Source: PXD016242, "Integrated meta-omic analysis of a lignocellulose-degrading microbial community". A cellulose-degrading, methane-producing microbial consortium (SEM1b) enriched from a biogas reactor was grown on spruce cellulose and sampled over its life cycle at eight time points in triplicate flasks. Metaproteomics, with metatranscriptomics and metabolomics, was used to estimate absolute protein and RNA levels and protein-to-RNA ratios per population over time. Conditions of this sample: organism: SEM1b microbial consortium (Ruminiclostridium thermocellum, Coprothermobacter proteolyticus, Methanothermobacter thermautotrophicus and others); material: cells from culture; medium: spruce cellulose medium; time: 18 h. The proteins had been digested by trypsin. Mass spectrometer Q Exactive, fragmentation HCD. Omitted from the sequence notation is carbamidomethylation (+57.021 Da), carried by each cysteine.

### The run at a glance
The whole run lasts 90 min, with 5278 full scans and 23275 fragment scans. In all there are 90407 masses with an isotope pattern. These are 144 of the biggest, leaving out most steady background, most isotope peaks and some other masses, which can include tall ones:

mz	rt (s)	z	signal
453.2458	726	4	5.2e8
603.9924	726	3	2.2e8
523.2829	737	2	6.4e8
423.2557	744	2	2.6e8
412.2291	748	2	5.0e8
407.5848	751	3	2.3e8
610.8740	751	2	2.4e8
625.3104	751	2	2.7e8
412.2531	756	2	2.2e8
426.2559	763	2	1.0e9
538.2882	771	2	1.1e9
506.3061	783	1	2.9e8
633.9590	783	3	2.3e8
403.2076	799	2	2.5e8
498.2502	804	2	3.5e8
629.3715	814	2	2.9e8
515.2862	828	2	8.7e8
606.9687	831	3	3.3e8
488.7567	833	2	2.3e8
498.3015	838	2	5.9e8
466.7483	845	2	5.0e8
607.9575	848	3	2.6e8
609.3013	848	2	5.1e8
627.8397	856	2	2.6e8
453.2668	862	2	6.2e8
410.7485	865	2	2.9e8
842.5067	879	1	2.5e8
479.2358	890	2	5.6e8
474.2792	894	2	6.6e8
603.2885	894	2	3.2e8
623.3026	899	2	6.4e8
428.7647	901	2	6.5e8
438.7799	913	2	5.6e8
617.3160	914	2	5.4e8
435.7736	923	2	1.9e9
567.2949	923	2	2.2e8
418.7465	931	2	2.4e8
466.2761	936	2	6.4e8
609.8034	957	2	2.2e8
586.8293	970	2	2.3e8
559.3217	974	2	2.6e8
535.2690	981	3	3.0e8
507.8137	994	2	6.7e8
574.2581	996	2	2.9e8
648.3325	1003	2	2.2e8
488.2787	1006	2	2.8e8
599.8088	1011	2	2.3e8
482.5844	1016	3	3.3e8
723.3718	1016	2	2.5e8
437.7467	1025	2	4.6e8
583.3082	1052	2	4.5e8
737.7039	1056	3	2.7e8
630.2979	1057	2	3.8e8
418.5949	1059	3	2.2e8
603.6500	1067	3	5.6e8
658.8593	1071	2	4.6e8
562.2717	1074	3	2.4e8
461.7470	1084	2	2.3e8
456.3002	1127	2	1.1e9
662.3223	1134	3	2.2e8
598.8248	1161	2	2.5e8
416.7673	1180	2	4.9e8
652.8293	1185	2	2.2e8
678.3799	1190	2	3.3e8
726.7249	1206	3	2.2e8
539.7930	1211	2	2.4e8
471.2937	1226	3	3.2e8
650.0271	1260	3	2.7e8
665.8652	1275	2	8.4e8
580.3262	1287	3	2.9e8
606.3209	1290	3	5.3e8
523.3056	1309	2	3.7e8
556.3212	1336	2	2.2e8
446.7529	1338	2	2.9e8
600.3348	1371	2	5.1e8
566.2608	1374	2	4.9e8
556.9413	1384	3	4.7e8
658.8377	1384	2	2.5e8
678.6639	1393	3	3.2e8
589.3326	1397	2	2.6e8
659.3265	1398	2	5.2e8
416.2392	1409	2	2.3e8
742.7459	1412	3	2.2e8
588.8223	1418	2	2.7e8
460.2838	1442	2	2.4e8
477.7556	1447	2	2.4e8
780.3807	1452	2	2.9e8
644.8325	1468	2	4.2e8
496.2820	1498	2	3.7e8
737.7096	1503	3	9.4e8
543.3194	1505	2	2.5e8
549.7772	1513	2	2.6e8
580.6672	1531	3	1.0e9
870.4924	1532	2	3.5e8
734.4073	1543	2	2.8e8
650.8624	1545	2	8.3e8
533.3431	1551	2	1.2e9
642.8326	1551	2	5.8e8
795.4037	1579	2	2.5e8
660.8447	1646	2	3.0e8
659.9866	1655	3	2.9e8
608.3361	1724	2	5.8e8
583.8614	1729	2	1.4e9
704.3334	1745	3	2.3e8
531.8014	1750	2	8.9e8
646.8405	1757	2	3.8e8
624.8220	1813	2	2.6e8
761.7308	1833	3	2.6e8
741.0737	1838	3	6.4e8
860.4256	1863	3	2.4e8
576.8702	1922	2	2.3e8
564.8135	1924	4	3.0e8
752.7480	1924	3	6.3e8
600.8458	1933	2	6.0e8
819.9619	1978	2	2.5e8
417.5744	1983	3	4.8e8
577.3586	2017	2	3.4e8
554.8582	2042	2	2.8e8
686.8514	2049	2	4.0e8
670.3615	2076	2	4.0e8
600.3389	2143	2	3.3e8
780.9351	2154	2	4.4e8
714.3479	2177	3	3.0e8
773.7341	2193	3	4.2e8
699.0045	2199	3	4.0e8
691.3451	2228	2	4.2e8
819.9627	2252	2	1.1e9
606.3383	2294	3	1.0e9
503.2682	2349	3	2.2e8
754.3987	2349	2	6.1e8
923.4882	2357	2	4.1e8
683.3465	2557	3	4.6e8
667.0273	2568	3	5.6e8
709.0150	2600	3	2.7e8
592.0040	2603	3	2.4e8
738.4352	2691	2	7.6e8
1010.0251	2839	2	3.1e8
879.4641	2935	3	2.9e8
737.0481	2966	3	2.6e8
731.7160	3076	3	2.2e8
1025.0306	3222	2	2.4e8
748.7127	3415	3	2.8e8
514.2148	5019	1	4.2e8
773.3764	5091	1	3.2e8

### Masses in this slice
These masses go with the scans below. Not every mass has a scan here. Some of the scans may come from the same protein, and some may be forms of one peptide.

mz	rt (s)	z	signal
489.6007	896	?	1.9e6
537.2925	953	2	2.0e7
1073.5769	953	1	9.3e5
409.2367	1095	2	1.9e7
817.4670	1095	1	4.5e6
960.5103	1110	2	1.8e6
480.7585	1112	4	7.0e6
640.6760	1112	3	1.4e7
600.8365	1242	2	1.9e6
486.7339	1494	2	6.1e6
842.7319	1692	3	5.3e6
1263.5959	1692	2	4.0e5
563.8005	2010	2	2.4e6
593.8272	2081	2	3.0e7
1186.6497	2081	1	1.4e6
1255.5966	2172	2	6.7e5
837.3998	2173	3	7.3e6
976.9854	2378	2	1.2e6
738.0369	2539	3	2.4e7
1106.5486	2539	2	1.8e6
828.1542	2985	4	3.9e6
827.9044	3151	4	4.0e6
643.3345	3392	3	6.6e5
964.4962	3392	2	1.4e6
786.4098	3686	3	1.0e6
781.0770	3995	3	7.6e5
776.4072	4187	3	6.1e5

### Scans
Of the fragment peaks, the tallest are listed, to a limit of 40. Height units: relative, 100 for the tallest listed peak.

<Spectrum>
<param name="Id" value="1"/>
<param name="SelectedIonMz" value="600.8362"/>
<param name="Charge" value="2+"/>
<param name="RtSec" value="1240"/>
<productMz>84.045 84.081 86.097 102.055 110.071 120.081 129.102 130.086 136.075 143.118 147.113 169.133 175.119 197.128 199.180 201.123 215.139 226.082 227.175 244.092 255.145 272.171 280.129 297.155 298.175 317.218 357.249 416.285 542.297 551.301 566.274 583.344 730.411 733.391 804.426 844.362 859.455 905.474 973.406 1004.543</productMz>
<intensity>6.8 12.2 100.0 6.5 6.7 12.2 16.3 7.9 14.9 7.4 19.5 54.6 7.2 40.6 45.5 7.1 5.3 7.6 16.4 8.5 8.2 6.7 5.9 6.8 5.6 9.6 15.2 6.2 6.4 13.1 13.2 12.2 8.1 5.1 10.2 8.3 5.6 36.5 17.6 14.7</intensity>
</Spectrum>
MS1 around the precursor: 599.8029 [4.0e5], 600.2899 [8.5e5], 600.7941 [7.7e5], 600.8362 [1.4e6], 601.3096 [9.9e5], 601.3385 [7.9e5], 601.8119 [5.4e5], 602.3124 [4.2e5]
Peak labels:
147.113 → y1 +K
317.218 → y3 +GL
416.285 → y4 +V
733.391 → y7 +DMA
804.426 → y8 +A
905.474 → y9 +T
1004.543 → y10 +V
551.301 → y11++ +P
197.128 → b2 +VP
129.102 → y1-H2O
130.086 → y1-NH3
542.297 → y11-H2O++
169.133 → a2
201.123 → internal VT
298.175 → internal PVT
84.081 → immonium K-NH3
86.097 → immonium L/I
Ranked matches:
* VPVTADMAVGLK - 99%
Source protein: Sugar-binding transport ATP-binding protein (COPRO5265_0369, B5Y7I8, Coprothermobacter proteolyticus)
Likely also present: ENVEFPEPIK/2 at m/z 601.31, with b2 244.092, y3 357.249, y5 583.344, y6 730.411, y7 859.455

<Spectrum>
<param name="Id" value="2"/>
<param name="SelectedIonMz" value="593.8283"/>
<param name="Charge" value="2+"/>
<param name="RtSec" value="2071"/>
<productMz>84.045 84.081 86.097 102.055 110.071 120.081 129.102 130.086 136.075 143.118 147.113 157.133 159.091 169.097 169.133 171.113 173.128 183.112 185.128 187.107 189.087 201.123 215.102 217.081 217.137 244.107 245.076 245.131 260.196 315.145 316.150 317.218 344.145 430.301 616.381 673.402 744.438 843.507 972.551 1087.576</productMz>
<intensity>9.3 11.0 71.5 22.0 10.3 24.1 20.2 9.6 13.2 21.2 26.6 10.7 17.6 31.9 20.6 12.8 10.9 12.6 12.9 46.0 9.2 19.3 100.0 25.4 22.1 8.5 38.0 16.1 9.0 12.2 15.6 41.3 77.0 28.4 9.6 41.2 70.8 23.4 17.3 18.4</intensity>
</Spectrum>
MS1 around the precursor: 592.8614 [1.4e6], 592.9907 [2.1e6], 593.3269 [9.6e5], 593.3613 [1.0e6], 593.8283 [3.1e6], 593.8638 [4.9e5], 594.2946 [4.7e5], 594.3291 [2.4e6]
Peak labels:
147.113 → y1 +K
260.196 → y2 +L
317.218 → y3 +G
430.301 → y4 +L
616.381 → y5 +W
673.402 → y6 +G
744.438 → y7 +A
843.507 → y8 +V
972.551 → y9 +E
1087.576 → y10 +D
215.102 → b2 +VD
344.145 → b3 +E
129.102 → y1-H2O
130.086 → y1-NH3
187.107 → a2
316.150 → a3
143.118 → internal VA-CO
171.113 → internal VA
217.081 → internal DE-CO
244.107 → internal GW
245.076 → internal DE
315.145 → internal AGW
84.045 → immonium E-H2O
84.081 → immonium K-NH3
86.097 → immonium L/I
102.055 → immonium E
159.091 → immonium W
Ranked matches:
* VDEVAGWLGLK - 99%
Source protein: Sugar-binding transport ATP-binding protein (COPRO5265_0369, B5Y7I8, Coprothermobacter proteolyticus)

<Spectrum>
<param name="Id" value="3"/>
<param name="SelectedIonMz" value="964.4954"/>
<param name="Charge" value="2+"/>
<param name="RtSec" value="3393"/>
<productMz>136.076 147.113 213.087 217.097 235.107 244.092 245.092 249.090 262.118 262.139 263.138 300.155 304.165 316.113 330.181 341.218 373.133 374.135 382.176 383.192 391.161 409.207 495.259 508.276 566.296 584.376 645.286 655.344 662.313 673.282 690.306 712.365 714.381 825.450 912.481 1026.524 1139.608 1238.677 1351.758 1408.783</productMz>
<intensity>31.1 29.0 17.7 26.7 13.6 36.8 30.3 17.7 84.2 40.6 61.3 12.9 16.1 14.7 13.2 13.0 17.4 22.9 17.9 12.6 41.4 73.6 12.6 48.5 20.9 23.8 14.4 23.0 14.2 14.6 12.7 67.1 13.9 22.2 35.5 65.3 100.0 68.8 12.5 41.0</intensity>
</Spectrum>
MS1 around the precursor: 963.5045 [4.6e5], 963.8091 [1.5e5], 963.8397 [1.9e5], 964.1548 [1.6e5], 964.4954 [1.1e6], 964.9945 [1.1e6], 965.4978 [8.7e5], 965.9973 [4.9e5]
Peak labels:
147.113 → y1 +K
262.139 → y2 +D
409.207 → y3 +F
508.276 → y4 +V
655.344 → y5 +F
712.365 → y6 +G
825.450 → y7 +L
912.481 → y8 +S
1026.524 → y9 +N
1139.608 → y10 +L
1238.677 → y11 +V
1351.758 → y12 +L
1408.783 → y13 +G
262.118 → b2 +FN
391.161 → b3 +E
690.306 → b6 +EGL
245.092 → b2-NH3
374.135 → b3-NH3
673.282 → b6-NH3
662.313 → a6
244.092 → internal NE
300.155 → internal EGL
304.165 → internal GFV
316.113 → internal EEG
373.133 → internal NEE
Ranked matches:
* FNEEGLVLNSLGFVFDK - 99%
Source protein: Extracellular solute-binding protein family 1 (Cst_c26520, L7VS50, Thermoclostridium stercorarium)

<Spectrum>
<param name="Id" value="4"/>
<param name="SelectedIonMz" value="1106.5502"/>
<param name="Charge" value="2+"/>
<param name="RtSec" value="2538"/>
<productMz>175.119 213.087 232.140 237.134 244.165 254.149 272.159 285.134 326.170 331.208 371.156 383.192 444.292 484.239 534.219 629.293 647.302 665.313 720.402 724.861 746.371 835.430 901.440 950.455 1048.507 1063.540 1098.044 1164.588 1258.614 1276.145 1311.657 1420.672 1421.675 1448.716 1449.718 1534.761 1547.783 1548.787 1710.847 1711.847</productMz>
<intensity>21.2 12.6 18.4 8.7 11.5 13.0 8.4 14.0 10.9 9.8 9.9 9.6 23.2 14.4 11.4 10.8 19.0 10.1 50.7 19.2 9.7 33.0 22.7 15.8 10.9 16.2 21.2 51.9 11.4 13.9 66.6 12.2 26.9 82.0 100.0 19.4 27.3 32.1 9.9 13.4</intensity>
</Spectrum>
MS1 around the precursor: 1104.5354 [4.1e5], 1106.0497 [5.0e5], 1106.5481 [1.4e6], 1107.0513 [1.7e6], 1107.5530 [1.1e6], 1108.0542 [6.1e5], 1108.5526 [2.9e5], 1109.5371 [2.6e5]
Peak labels:
175.119 → y1 +R
232.140 → y2 +G
331.208 → y3 +V
444.292 → y4 +L
720.402 → y6 +FE
835.430 → y7 +D
950.455 → y8 +D
1063.540 → y9 +L
1164.588 → y10 +T
1311.657 → y11 +F
1448.716 → y12 +H
724.861 → y12++
1547.783 → y13 +V
1710.847 → y14 +Y
272.159 → b3 +LGT
665.313 → b6 +ETY
901.440 → b8 +VH
1048.507 → b9 +F
254.149 → b3-H2O
383.192 → b4-H2O
484.239 → b5-H2O
647.302 → b6-H2O
746.371 → b7-H2O
244.165 → a3
1098.044 → parent-NH3++
237.134 → internal VH
285.134 → internal HF
1449.718 → y12 isotope
1548.787 → y13 isotope
1711.847 → y14 isotope
Ranked matches:
* LGTETYVHFTLDDFELVGR - 99%
Source protein: Sugar-binding transport ATP-binding protein (COPRO5265_0369, B5Y7I8, Coprothermobacter proteolyticus)

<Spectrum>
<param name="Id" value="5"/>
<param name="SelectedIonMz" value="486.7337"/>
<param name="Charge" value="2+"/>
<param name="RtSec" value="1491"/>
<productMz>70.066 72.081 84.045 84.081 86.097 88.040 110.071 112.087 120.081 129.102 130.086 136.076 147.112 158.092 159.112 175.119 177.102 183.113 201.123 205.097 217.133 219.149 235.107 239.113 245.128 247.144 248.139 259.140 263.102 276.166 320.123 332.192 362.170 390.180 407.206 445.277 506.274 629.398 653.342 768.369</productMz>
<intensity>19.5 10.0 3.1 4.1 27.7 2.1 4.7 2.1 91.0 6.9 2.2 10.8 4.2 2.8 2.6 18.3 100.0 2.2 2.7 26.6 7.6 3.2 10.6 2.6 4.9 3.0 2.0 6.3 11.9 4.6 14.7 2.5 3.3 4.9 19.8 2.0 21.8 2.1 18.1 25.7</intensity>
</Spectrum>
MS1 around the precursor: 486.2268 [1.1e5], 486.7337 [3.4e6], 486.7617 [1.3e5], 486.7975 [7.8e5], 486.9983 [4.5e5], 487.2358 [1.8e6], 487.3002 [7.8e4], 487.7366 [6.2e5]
Peak labels:
147.112 → y1 +K
653.342 → y5
768.369 → y6 +D
205.097 → b2 +FG
320.123 → b3 +D
129.102 → y1-H2O
130.086 → y1-NH3
177.102 → a2
84.045 → immonium E-H2O
84.081 → immonium K-NH3
86.097 → immonium L/I
88.040 → immonium D
120.081 → immonium F
136.076 → immonium Y
Ranked matches:
* FGDTYLEK - 65%
* none of these - 35%
Source protein: DUF523 and DUF1722 domain-containing protein (DNK57_06515, A0A842YQQ0, Methanothermobacter thermautotrophicus), if the peptide is right

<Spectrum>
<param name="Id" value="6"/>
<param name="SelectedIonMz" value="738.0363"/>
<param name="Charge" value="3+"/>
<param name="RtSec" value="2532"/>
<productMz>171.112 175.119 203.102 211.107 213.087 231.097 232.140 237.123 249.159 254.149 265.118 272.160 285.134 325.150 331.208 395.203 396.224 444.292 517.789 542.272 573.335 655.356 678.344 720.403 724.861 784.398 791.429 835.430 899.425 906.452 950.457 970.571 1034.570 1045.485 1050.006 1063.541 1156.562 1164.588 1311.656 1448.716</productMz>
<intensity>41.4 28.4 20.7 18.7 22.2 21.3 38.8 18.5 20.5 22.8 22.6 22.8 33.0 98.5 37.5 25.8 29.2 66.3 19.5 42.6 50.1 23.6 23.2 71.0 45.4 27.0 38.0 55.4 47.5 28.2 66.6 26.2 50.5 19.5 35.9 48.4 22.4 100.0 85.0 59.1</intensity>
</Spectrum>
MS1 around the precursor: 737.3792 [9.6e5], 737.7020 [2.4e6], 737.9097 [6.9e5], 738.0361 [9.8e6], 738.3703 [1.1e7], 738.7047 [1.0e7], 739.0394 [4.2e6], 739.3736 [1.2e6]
The same neutral mass as scan 4, in a different charge state and at about the same time. Recurring here: that scan's y6, y7, y8, y9, y10, y11, y12 and y12++.
Peak labels:
175.119 → y1 +R
232.140 → y2 +G
331.208 → y3 +V
444.292 → y4 +L
573.335 → y5 +E
720.403 → y6 +F
835.430 → y7 +D
950.457 → y8 +D
1063.541 → y9 +L
1164.588 → y10 +T
1311.656 → y11 +F
1448.716 → y12 +H
724.861 → y12++
906.452 → y15++ +TYV
1050.006 → y18++ +GTE
171.112 → b2 +LG
272.160 → b3 +T
254.149 → b3-H2O
203.102 → internal TE-CO
213.087 → internal TE-H2O
231.097 → internal TE
237.123 → internal TY-CO
265.118 → internal TY
285.134 → internal HF
Ranked matches:
* LGTETYVHFTLDDFELVGR - 99%
Source protein: Sugar-binding transport ATP-binding protein (COPRO5265_0369, B5Y7I8, Coprothermobacter proteolyticus)

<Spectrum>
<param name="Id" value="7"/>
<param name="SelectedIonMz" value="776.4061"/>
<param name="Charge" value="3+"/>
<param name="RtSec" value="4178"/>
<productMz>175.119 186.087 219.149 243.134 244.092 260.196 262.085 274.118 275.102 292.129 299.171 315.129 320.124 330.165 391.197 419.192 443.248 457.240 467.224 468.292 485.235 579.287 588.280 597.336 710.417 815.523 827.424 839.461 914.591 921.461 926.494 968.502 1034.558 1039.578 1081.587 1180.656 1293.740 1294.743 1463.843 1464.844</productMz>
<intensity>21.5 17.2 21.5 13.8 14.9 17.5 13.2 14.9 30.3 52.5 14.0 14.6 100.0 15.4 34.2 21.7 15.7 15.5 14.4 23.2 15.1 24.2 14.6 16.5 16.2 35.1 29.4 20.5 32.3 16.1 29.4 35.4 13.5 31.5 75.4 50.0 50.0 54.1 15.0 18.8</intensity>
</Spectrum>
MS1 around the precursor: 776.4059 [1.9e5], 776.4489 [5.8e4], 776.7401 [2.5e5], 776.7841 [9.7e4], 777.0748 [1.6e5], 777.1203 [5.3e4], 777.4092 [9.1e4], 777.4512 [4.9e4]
Peak labels:
260.196 → y2 +LK
468.292 → y4 +HA
1180.656 → y10
1293.740 → y11 +L
1463.843 → y13 +GI
320.124 → b3 +DGF
419.192 → b4 +V
292.129 → a3
391.197 → a4
186.087 → internal GAG
244.092 → internal GEG
299.171 → internal GAGI
315.129 → internal GEGA
1294.743 → y11 isotope
1464.844 → y13 isotope
Ranked matches:
* DGFVMGEGAGILILEELDHALK - 90%
Source protein: 3-oxoacyl-[acyl-carrier-protein] synthase 2 (SAMN05660923_01068, A0A1H2VBJ3, Tepidimicrobium xylanilyticum)

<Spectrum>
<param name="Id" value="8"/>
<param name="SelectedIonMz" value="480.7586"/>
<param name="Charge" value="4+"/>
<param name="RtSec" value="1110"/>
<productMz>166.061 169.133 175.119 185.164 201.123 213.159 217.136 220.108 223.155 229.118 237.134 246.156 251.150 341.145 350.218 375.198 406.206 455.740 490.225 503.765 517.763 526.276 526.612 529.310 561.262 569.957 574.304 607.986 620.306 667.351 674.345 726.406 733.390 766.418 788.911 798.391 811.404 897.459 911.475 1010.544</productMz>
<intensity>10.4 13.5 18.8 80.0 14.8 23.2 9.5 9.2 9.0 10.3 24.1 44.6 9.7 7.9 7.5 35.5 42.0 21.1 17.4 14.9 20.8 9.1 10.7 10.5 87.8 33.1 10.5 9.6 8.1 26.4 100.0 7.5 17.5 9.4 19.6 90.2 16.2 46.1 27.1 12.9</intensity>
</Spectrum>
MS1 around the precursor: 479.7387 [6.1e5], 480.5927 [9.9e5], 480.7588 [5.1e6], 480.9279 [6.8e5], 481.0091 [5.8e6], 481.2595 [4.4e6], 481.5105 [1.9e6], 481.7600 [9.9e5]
Peak labels:
175.119 → y1 +R
246.156 → y2 +A
375.198 → y3 +E
490.225 → y4 +D
561.262 → y5 +A
674.345 → y6 +L
811.404 → y7 +H
406.206 → y7++
455.740 → y8++ +V
788.911 → y14++
526.276 → y14+++
569.957 → y15+++ +M
213.159 → b2 +VL
1010.544 → b9
185.164 → a2
223.155 → internal HL-CO
237.134 → internal VH
251.150 → internal HL
341.145 → internal PQD
350.218 → internal VHL
526.612 → y14+++ isotope
Ranked matches:
* VLMGIRPQDVHLADEAR - 99%
Source protein: Sugar-binding transport ATP-binding protein (COPRO5265_0369, B5Y7I8, Coprothermobacter proteolyticus)

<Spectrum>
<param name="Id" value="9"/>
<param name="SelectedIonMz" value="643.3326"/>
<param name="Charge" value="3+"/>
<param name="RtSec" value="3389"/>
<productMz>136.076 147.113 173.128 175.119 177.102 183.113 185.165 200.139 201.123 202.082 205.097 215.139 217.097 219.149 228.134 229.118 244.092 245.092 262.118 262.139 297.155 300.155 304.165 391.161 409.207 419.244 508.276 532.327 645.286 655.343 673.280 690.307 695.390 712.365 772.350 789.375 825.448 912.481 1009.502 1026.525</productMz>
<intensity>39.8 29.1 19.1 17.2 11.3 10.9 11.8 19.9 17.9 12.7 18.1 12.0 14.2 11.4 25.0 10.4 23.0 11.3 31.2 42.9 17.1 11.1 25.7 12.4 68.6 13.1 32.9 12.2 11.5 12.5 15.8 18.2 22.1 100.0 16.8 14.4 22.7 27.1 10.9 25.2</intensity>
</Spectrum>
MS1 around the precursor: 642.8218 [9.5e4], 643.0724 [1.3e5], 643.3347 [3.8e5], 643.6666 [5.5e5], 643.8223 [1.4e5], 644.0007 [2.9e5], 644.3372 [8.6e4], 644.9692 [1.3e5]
The same neutral mass as scan 3, in a different charge state and at about the same time. Recurring here: scan 3's y2, y3, y4, y5, y6, y7, y8 and y9.
Peak labels:
147.113 → y1 +K
262.139 → y2 +D
409.207 → y3 +F
508.276 → y4 +V
655.343 → y5 +F
712.365 → y6 +G
825.448 → y7 +L
912.481 → y8 +S
1026.525 → y9 +N
262.118 → b2 +FN
391.161 → b3 +E
690.307 → b6 +EGL
789.375 → b7 +V
1009.502 → y9-NH3
245.092 → b2-NH3
673.280 → b6-NH3
772.350 → b7-NH3
173.128 → internal SL-CO
177.102 → internal GF-CO
183.113 → internal SL-H2O
200.139 → internal LN-CO
201.123 → internal SL
202.082 → internal NS
205.097 → internal GF
228.134 → internal LN
244.092 → internal NE
300.155 → internal EGL
304.165 → internal GFV
Ranked matches:
* FNEEGLVLNSLGFVFDK - 99%
Source protein: Extracellular solute-binding protein family 1 (Cst_c26520, L7VS50, Thermoclostridium stercorarium)

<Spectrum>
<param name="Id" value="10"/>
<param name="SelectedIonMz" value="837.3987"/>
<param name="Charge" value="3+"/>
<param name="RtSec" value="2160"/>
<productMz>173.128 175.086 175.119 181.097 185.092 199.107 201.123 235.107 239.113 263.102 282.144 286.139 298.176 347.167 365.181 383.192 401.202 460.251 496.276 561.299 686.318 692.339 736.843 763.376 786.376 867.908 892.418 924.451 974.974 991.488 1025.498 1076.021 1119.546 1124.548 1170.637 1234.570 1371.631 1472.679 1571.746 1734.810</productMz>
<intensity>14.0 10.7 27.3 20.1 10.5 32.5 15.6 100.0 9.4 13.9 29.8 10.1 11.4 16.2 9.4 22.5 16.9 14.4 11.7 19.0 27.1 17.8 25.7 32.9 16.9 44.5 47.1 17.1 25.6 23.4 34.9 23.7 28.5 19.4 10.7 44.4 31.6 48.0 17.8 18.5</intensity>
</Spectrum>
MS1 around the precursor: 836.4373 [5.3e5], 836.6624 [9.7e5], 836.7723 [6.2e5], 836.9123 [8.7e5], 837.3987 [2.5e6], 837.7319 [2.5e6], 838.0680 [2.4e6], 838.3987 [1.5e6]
Peak labels:
175.119 → y1 +R
347.167 → y3 +GD
460.251 → y4 +L
561.299 → y5 +T
692.339 → y6 +M
763.376 → y7 +A
892.418 → y8 +E
991.488 → y9 +V
1119.546 → y10 +Q
1234.570 → y11 +D
1371.631 → y12 +H
686.318 → y12++
1472.679 → y13 +T
736.843 → y13++
1571.746 → y14 +V
786.376 → y14++
1734.810 → y15 +Y
867.908 → y15++
924.451 → y16++ +I
974.974 → y17++ +T
1025.498 → y18++ +T
1076.021 → y19++ +T
1124.548 → y20++ +P
263.102 → b2 +DF
235.107 → a2
173.128 → internal VT-CO
181.097 → internal PT-H2O
199.107 → internal PT
201.123 → internal VT
239.113 → internal TH
286.139 → internal LGD
401.202 → internal PTTT
Ranked matches:
* DFPTTTIYVTHDQVEAMTLGDR - 99%
Source protein: Sugar-binding transport ATP-binding protein (COPRO5265_0369, B5Y7I8, Coprothermobacter proteolyticus)

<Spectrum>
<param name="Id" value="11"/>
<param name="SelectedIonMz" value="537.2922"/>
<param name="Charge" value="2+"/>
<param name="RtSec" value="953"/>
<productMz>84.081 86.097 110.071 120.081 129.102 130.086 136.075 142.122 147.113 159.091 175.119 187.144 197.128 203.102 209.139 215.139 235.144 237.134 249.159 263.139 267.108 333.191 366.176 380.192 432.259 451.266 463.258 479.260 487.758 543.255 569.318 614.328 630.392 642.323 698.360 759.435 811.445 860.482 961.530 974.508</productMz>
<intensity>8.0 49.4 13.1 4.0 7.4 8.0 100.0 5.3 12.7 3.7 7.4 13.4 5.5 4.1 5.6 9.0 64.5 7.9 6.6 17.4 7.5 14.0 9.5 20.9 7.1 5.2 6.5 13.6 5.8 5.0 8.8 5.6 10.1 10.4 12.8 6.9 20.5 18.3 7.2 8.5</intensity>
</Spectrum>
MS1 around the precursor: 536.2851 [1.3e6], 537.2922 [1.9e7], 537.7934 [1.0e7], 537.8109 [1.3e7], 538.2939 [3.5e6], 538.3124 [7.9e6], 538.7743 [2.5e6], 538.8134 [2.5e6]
Peak labels:
147.113 → y1 +K
333.191 → y2 +W
432.259 → y3 +V
569.318 → y4 +H
698.360 → y5 +E
811.445 → y6 +L
974.508 → y7 +Y
487.758 → y7++
263.139 → b2 +VY
642.323 → b5 +LEH
129.102 → y1-H2O
130.086 → y1-NH3
235.144 → a2
614.328 → a5
209.139 → internal HV-CO
237.134 → internal HV
267.108 → internal EH
366.176 → internal EHV
380.192 → internal LEH
479.260 → internal LEHV
543.255 → internal YLEH
84.081 → immonium K-NH3
86.097 → immonium L/I
110.071 → immonium H
136.075 → immonium Y
159.091 → immonium W
Ranked matches:
* VYLEHVWK - 99%
Source protein: Sugar-binding transport ATP-binding protein (COPRO5265_0369, B5Y7I8, Coprothermobacter proteolyticus)
Likely also present: ITTETQLLR/2 at m/z 537.81, with y1 175.119, b2 215.139, y5 630.392, y6 759.435, y7 860.482, y8 961.530

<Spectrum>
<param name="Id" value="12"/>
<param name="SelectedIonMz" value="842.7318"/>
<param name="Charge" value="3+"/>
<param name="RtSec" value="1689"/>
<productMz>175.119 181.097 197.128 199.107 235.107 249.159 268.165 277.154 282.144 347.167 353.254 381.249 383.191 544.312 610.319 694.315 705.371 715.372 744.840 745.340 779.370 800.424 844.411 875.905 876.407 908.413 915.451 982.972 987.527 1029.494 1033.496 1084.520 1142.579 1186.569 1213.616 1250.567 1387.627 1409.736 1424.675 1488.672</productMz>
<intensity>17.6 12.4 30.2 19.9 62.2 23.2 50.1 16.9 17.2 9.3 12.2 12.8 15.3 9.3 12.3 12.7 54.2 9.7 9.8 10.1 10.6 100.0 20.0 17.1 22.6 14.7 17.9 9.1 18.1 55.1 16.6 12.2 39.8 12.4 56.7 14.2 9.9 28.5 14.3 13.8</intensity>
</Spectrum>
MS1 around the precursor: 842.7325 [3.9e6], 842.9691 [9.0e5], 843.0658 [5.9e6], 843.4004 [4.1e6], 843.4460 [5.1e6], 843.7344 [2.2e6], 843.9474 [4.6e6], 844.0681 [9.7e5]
Relative to scan 10, this peptide measures about 16.00 Da heavier. Shared peaks include that scan's y1 and y3. Moved by the same mass, divided by the ion's charge: scan 10's y7 to 779.370, y8 to 908.413, y11 to 1250.567, y12 to 1387.627, y12++ to 694.315.
Peak labels:
175.119 → y1 +R
347.167 → y3 +GD
779.370 → y7
908.413 → y8 +E
1250.567 → y11 +DQV
1387.627 → y12 +H
694.315 → y12++
1488.672 → y13 +T
744.840 → y13++
875.905 → y15++ +YV
982.972 → y17++ +TI
1033.496 → y18++ +T
715.372 → y7-CH4SO
844.411 → y8-CH4SO
1186.569 → y11-CH4SO
1424.675 → y13-CH4SO
235.107 → a2
745.340 → y13++ isotope
876.407 → y15++ isotope
Ranked matches:
* DFPTTTIYVTHDQVEAM[Oxidation]TLGDR - 90%
Source protein: Sugar-binding transport ATP-binding protein (COPRO5265_0369, B5Y7I8, Coprothermobacter proteolyticus)

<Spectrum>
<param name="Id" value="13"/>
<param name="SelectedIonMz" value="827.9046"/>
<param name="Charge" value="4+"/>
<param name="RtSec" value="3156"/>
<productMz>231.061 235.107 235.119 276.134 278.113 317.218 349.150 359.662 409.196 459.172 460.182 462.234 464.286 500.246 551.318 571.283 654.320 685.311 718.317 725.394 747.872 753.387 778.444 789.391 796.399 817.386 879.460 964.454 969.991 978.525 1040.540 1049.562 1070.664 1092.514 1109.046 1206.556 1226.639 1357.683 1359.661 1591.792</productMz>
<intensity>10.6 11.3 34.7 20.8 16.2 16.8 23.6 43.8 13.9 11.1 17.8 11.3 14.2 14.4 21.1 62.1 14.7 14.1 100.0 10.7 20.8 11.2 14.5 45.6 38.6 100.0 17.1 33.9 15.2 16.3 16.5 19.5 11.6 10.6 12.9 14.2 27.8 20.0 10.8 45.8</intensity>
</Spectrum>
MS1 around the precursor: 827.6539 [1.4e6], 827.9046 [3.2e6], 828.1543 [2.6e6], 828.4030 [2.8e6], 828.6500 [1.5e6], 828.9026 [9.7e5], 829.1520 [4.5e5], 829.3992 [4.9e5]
Peak labels:
317.218 → y3 +GLK
464.286 → y4 +F
551.318 → y5 +S
778.444 → y7 +NI
1040.540 → y9 +FD
1226.639 → y11 +SV
1357.683 → y12 +M
747.872 → y13++ +H
1591.792 → y14 +P
796.399 → y14++
969.991 → y17++ +ALY
500.246 → b4
571.283 → b5 +A
718.317 → b6 +M[Oxidation]
359.662 → b6++
817.386 → b7 +V
409.196 → b7++
964.454 → b8 +F
1092.514 → b9 +Q
1206.556 → b10 +N
685.311 → b11++ +Y
654.320 → b6-CH4SO
753.387 → b7-CH4SO
789.391 → a7
235.107 → internal YA
235.119 → internal PH
276.134 → internal FQ
278.113 → internal NY
349.150 → internal NYA
462.234 → internal NYAL
Ranked matches:
* DRDIAM[Oxidation]VFQNYALYPHMSVFDNISFGLK at M+1 - 99%
Source protein: Sugar-binding transport ATP-binding protein (COPRO5265_0369, B5Y7I8, Coprothermobacter proteolyticus)

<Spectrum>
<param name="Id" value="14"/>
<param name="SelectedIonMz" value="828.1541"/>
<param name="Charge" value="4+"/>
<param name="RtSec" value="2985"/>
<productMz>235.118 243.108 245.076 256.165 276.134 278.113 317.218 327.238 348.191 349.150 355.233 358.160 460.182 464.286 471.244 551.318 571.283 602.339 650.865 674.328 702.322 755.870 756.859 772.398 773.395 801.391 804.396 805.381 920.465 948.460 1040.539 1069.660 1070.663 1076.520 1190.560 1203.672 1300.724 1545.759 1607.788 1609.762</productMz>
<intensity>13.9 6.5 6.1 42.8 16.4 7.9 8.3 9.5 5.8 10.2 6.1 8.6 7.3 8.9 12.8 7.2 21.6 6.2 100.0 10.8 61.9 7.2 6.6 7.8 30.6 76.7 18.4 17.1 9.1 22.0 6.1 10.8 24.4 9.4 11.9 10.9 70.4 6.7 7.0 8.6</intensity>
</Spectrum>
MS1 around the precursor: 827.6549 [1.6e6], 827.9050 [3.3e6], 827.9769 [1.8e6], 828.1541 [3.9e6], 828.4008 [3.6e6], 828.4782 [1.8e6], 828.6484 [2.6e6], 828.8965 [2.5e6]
Peak labels:
317.218 → y3 +GLK
464.286 → y4 +F
551.318 → y5 +S
1040.539 → y9
755.870 → y13++
1607.788 → y14 +P
804.396 → y14++
571.283 → b5
702.322 → b6 +M
801.391 → b7 +V
948.460 → b8 +F
1076.520 → b9 +Q
1190.560 → b10 +N
772.398 → y14-CH4SO++
674.328 → a6
773.395 → a7
920.465 → a8
348.191 → internal YAL
349.150 → internal NYA
Ranked matches:
* DRDIAMVFQNYALYPHM[Oxidation]SVFDNISFGLK at M+2 - 85%
* none of these - 15%
Source protein: Sugar-binding transport ATP-binding protein (COPRO5265_0369, B5Y7I8, Coprothermobacter proteolyticus)

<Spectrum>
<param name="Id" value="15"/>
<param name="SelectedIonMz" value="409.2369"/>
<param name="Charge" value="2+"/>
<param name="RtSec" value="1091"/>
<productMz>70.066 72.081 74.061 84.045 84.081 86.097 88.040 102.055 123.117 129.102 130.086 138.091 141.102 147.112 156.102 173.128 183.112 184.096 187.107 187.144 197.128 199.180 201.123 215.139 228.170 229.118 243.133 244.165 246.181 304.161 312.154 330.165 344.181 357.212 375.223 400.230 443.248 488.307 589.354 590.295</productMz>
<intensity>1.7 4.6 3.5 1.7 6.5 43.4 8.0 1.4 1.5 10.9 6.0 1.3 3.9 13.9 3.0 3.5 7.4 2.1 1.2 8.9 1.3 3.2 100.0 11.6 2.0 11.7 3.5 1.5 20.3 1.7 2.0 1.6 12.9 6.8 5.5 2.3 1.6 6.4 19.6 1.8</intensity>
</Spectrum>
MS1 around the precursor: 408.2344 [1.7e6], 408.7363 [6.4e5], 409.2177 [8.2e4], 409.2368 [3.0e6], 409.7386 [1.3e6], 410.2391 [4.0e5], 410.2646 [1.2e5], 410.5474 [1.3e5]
Peak labels:
147.112 → y1 +K
246.181 → y2 +V
375.223 → y3 +E
488.307 → y4 +L
589.354 → y5 +T
229.118 → b2 +DL
330.165 → b3 +T
443.248 → b4 +L
129.102 → y1-H2O
130.086 → y1-NH3
228.170 → y2-H2O
357.212 → y3-H2O
312.154 → b3-H2O
88.040 → a1
201.123 → a2
400.230 → parent-H2O++
187.144 → internal LT-CO
197.128 → internal LT-H2O
215.139 → internal LT
243.133 → internal LE
344.181 → internal TLE
72.081 → immonium V
74.061 → immonium T
84.045 → immonium E-H2O
84.081 → immonium K-NH3
86.097 → immonium L/I
102.055 → immonium E
Ranked matches:
* DLTLEVK - 99%
Source protein: Sugar-binding transport ATP-binding protein (COPRO5265_0369, B5Y7I8, Coprothermobacter proteolyticus)

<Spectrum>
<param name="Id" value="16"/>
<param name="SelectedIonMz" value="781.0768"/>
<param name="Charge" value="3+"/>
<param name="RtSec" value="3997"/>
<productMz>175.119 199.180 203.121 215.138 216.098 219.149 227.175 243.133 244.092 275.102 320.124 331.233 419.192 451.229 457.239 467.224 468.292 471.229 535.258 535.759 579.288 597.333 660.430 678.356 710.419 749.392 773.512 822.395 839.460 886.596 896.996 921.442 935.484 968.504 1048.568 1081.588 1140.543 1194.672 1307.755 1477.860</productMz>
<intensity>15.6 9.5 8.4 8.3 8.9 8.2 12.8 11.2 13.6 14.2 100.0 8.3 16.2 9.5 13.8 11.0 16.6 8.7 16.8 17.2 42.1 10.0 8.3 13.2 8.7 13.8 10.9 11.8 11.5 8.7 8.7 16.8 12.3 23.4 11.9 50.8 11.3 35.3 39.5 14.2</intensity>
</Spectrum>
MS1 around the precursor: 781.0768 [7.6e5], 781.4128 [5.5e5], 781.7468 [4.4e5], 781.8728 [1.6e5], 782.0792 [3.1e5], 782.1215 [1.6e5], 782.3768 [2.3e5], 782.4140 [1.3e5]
Peak labels: none made
Ranked matches: no peptide assigned

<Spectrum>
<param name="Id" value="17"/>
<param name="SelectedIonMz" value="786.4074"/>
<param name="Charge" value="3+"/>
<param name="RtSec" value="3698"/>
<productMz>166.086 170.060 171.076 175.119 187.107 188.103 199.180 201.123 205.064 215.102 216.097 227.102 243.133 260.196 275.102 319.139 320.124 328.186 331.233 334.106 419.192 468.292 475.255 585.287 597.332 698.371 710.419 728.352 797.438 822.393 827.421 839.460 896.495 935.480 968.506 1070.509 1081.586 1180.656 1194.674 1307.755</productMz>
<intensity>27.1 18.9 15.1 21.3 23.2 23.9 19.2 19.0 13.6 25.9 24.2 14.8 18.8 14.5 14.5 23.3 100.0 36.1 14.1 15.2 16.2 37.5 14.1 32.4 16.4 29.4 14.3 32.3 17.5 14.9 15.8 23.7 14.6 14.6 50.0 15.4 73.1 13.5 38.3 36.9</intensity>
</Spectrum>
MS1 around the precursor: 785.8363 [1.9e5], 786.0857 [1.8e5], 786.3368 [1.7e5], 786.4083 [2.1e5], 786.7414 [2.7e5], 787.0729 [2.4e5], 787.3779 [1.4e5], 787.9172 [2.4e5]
Peak labels: none made
Ranked matches: unknown

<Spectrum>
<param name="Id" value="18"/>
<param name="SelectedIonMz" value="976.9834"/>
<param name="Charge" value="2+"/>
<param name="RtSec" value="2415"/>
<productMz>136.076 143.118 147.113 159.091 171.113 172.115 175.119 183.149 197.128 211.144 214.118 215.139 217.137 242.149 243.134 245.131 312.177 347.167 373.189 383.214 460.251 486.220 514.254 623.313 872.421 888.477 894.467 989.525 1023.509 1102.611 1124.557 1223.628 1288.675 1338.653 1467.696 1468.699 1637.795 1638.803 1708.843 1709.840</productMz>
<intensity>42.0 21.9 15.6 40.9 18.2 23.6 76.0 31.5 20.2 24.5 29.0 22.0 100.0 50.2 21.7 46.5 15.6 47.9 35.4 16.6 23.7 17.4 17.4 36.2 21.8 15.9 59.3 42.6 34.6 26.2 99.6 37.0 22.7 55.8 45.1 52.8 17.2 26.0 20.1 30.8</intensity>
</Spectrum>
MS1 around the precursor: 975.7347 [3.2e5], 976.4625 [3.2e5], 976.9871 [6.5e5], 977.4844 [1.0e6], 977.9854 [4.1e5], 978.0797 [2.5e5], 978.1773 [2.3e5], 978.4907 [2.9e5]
Peak labels:
175.119 → y1 +R
347.167 → y3 +GD
460.251 → y4 +I
623.313 → y5 +Y
894.467 → y8 +GTI
1023.509 → y9 +E
1124.557 → y10 +T
1223.628 → y11 +V
1338.653 → y12 +D
1467.696 → y13 +E
1637.795 → y15 +GL
1708.843 → y16 +A
245.131 → b2 +MI
373.189 → b4 +AG
217.137 → a2
143.118 → internal GL-CO
171.113 → internal GL
197.128 → internal TI-H2O
215.139 → internal TI
242.149 → internal IAG
243.134 → internal LE
136.076 → immonium Y
1468.699 → y13 isotope
1638.803 → y15 isotope
1709.840 → y16 isotope
Ranked matches:
* MIAGLEDVTEGTIYIGDR - 99%
Source protein: Sugar-binding transport ATP-binding protein (COPRO5265_0369, B5Y7I8, Coprothermobacter proteolyticus)

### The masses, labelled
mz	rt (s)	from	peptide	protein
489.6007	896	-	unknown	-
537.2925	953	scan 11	VYLEHVWK	Sugar-binding transport ATP-binding protein (B5Y7I8)
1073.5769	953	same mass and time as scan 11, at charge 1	VYLEHVWK	Sugar-binding transport ATP-binding protein (B5Y7I8)
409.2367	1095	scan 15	DLTLEVK	Sugar-binding transport ATP-binding protein (B5Y7I8)
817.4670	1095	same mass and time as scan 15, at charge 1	DLTLEVK	Sugar-binding transport ATP-binding protein (B5Y7I8)
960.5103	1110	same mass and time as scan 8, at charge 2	VLMGIRPQDVHLADEAR	Sugar-binding transport ATP-binding protein (B5Y7I8)
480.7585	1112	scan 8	VLMGIRPQDVHLADEAR	Sugar-binding transport ATP-binding protein (B5Y7I8)
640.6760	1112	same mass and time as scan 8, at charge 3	VLMGIRPQDVHLADEAR	Sugar-binding transport ATP-binding protein (B5Y7I8)
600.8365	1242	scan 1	VPVTADMAVGLK	Sugar-binding transport ATP-binding protein (B5Y7I8)
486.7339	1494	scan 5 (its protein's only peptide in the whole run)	FGDTYLEK (uncertain)	DUF523 and DUF1722 domain-containing protein (A0A842YQQ0), if the peptide is right (rests on one peptide)
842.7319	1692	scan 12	DFPTTTIYVTHDQVEAM[Oxidation]TLGDR	Sugar-binding transport ATP-binding protein (B5Y7I8)
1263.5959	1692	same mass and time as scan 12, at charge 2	DFPTTTIYVTHDQVEAM[Oxidation]TLGDR	Sugar-binding transport ATP-binding protein (B5Y7I8)
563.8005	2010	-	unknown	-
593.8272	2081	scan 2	VDEVAGWLGLK	Sugar-binding transport ATP-binding protein (B5Y7I8)
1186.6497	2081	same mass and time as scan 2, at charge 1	VDEVAGWLGLK	Sugar-binding transport ATP-binding protein (B5Y7I8)
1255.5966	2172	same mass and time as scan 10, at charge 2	DFPTTTIYVTHDQVEAMTLGDR	Sugar-binding transport ATP-binding protein (B5Y7I8)
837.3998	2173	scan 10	DFPTTTIYVTHDQVEAMTLGDR	Sugar-binding transport ATP-binding protein (B5Y7I8)
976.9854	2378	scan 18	MIAGLEDVTEGTIYIGDR	Sugar-binding transport ATP-binding protein (B5Y7I8)
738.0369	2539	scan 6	LGTETYVHFTLDDFELVGR	Sugar-binding transport ATP-binding protein (B5Y7I8)
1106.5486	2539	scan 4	LGTETYVHFTLDDFELVGR	Sugar-binding transport ATP-binding protein (B5Y7I8)
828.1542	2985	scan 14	DRDIAMVFQNYALYPHM[Oxidation]SVFDNISFGLK at M+2	Sugar-binding transport ATP-binding protein (B5Y7I8)
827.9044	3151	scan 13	DRDIAM[Oxidation]VFQNYALYPHMSVFDNISFGLK at M+1	Sugar-binding transport ATP-binding protein (B5Y7I8)
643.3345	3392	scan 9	FNEEGLVLNSLGFVFDK	Extracellular solute-binding protein family 1 (L7VS50)
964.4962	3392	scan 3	FNEEGLVLNSLGFVFDK	Extracellular solute-binding protein family 1 (L7VS50)
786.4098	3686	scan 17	unknown	-
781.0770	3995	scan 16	unknown	-
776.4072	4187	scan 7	DGFVMGEGAGILILEELDHALK	3-oxoacyl-[acyl-carrier-protein] synthase 2 (A0A1H2VBJ3)

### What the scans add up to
- Scans 1, 2, 4, 6, 8, 10, 11, 12, 13, 14, 15 and 18: 9 peptides of Sugar-binding transport ATP-binding protein (COPRO5265_0369, B5Y7I8, Coprothermobacter proteolyticus). These scans cover residues 4-11, 21-27, 48-65, 74-101, 114-124, 182-203, 262-273, 280-296 and 315-333 of its 395 residues.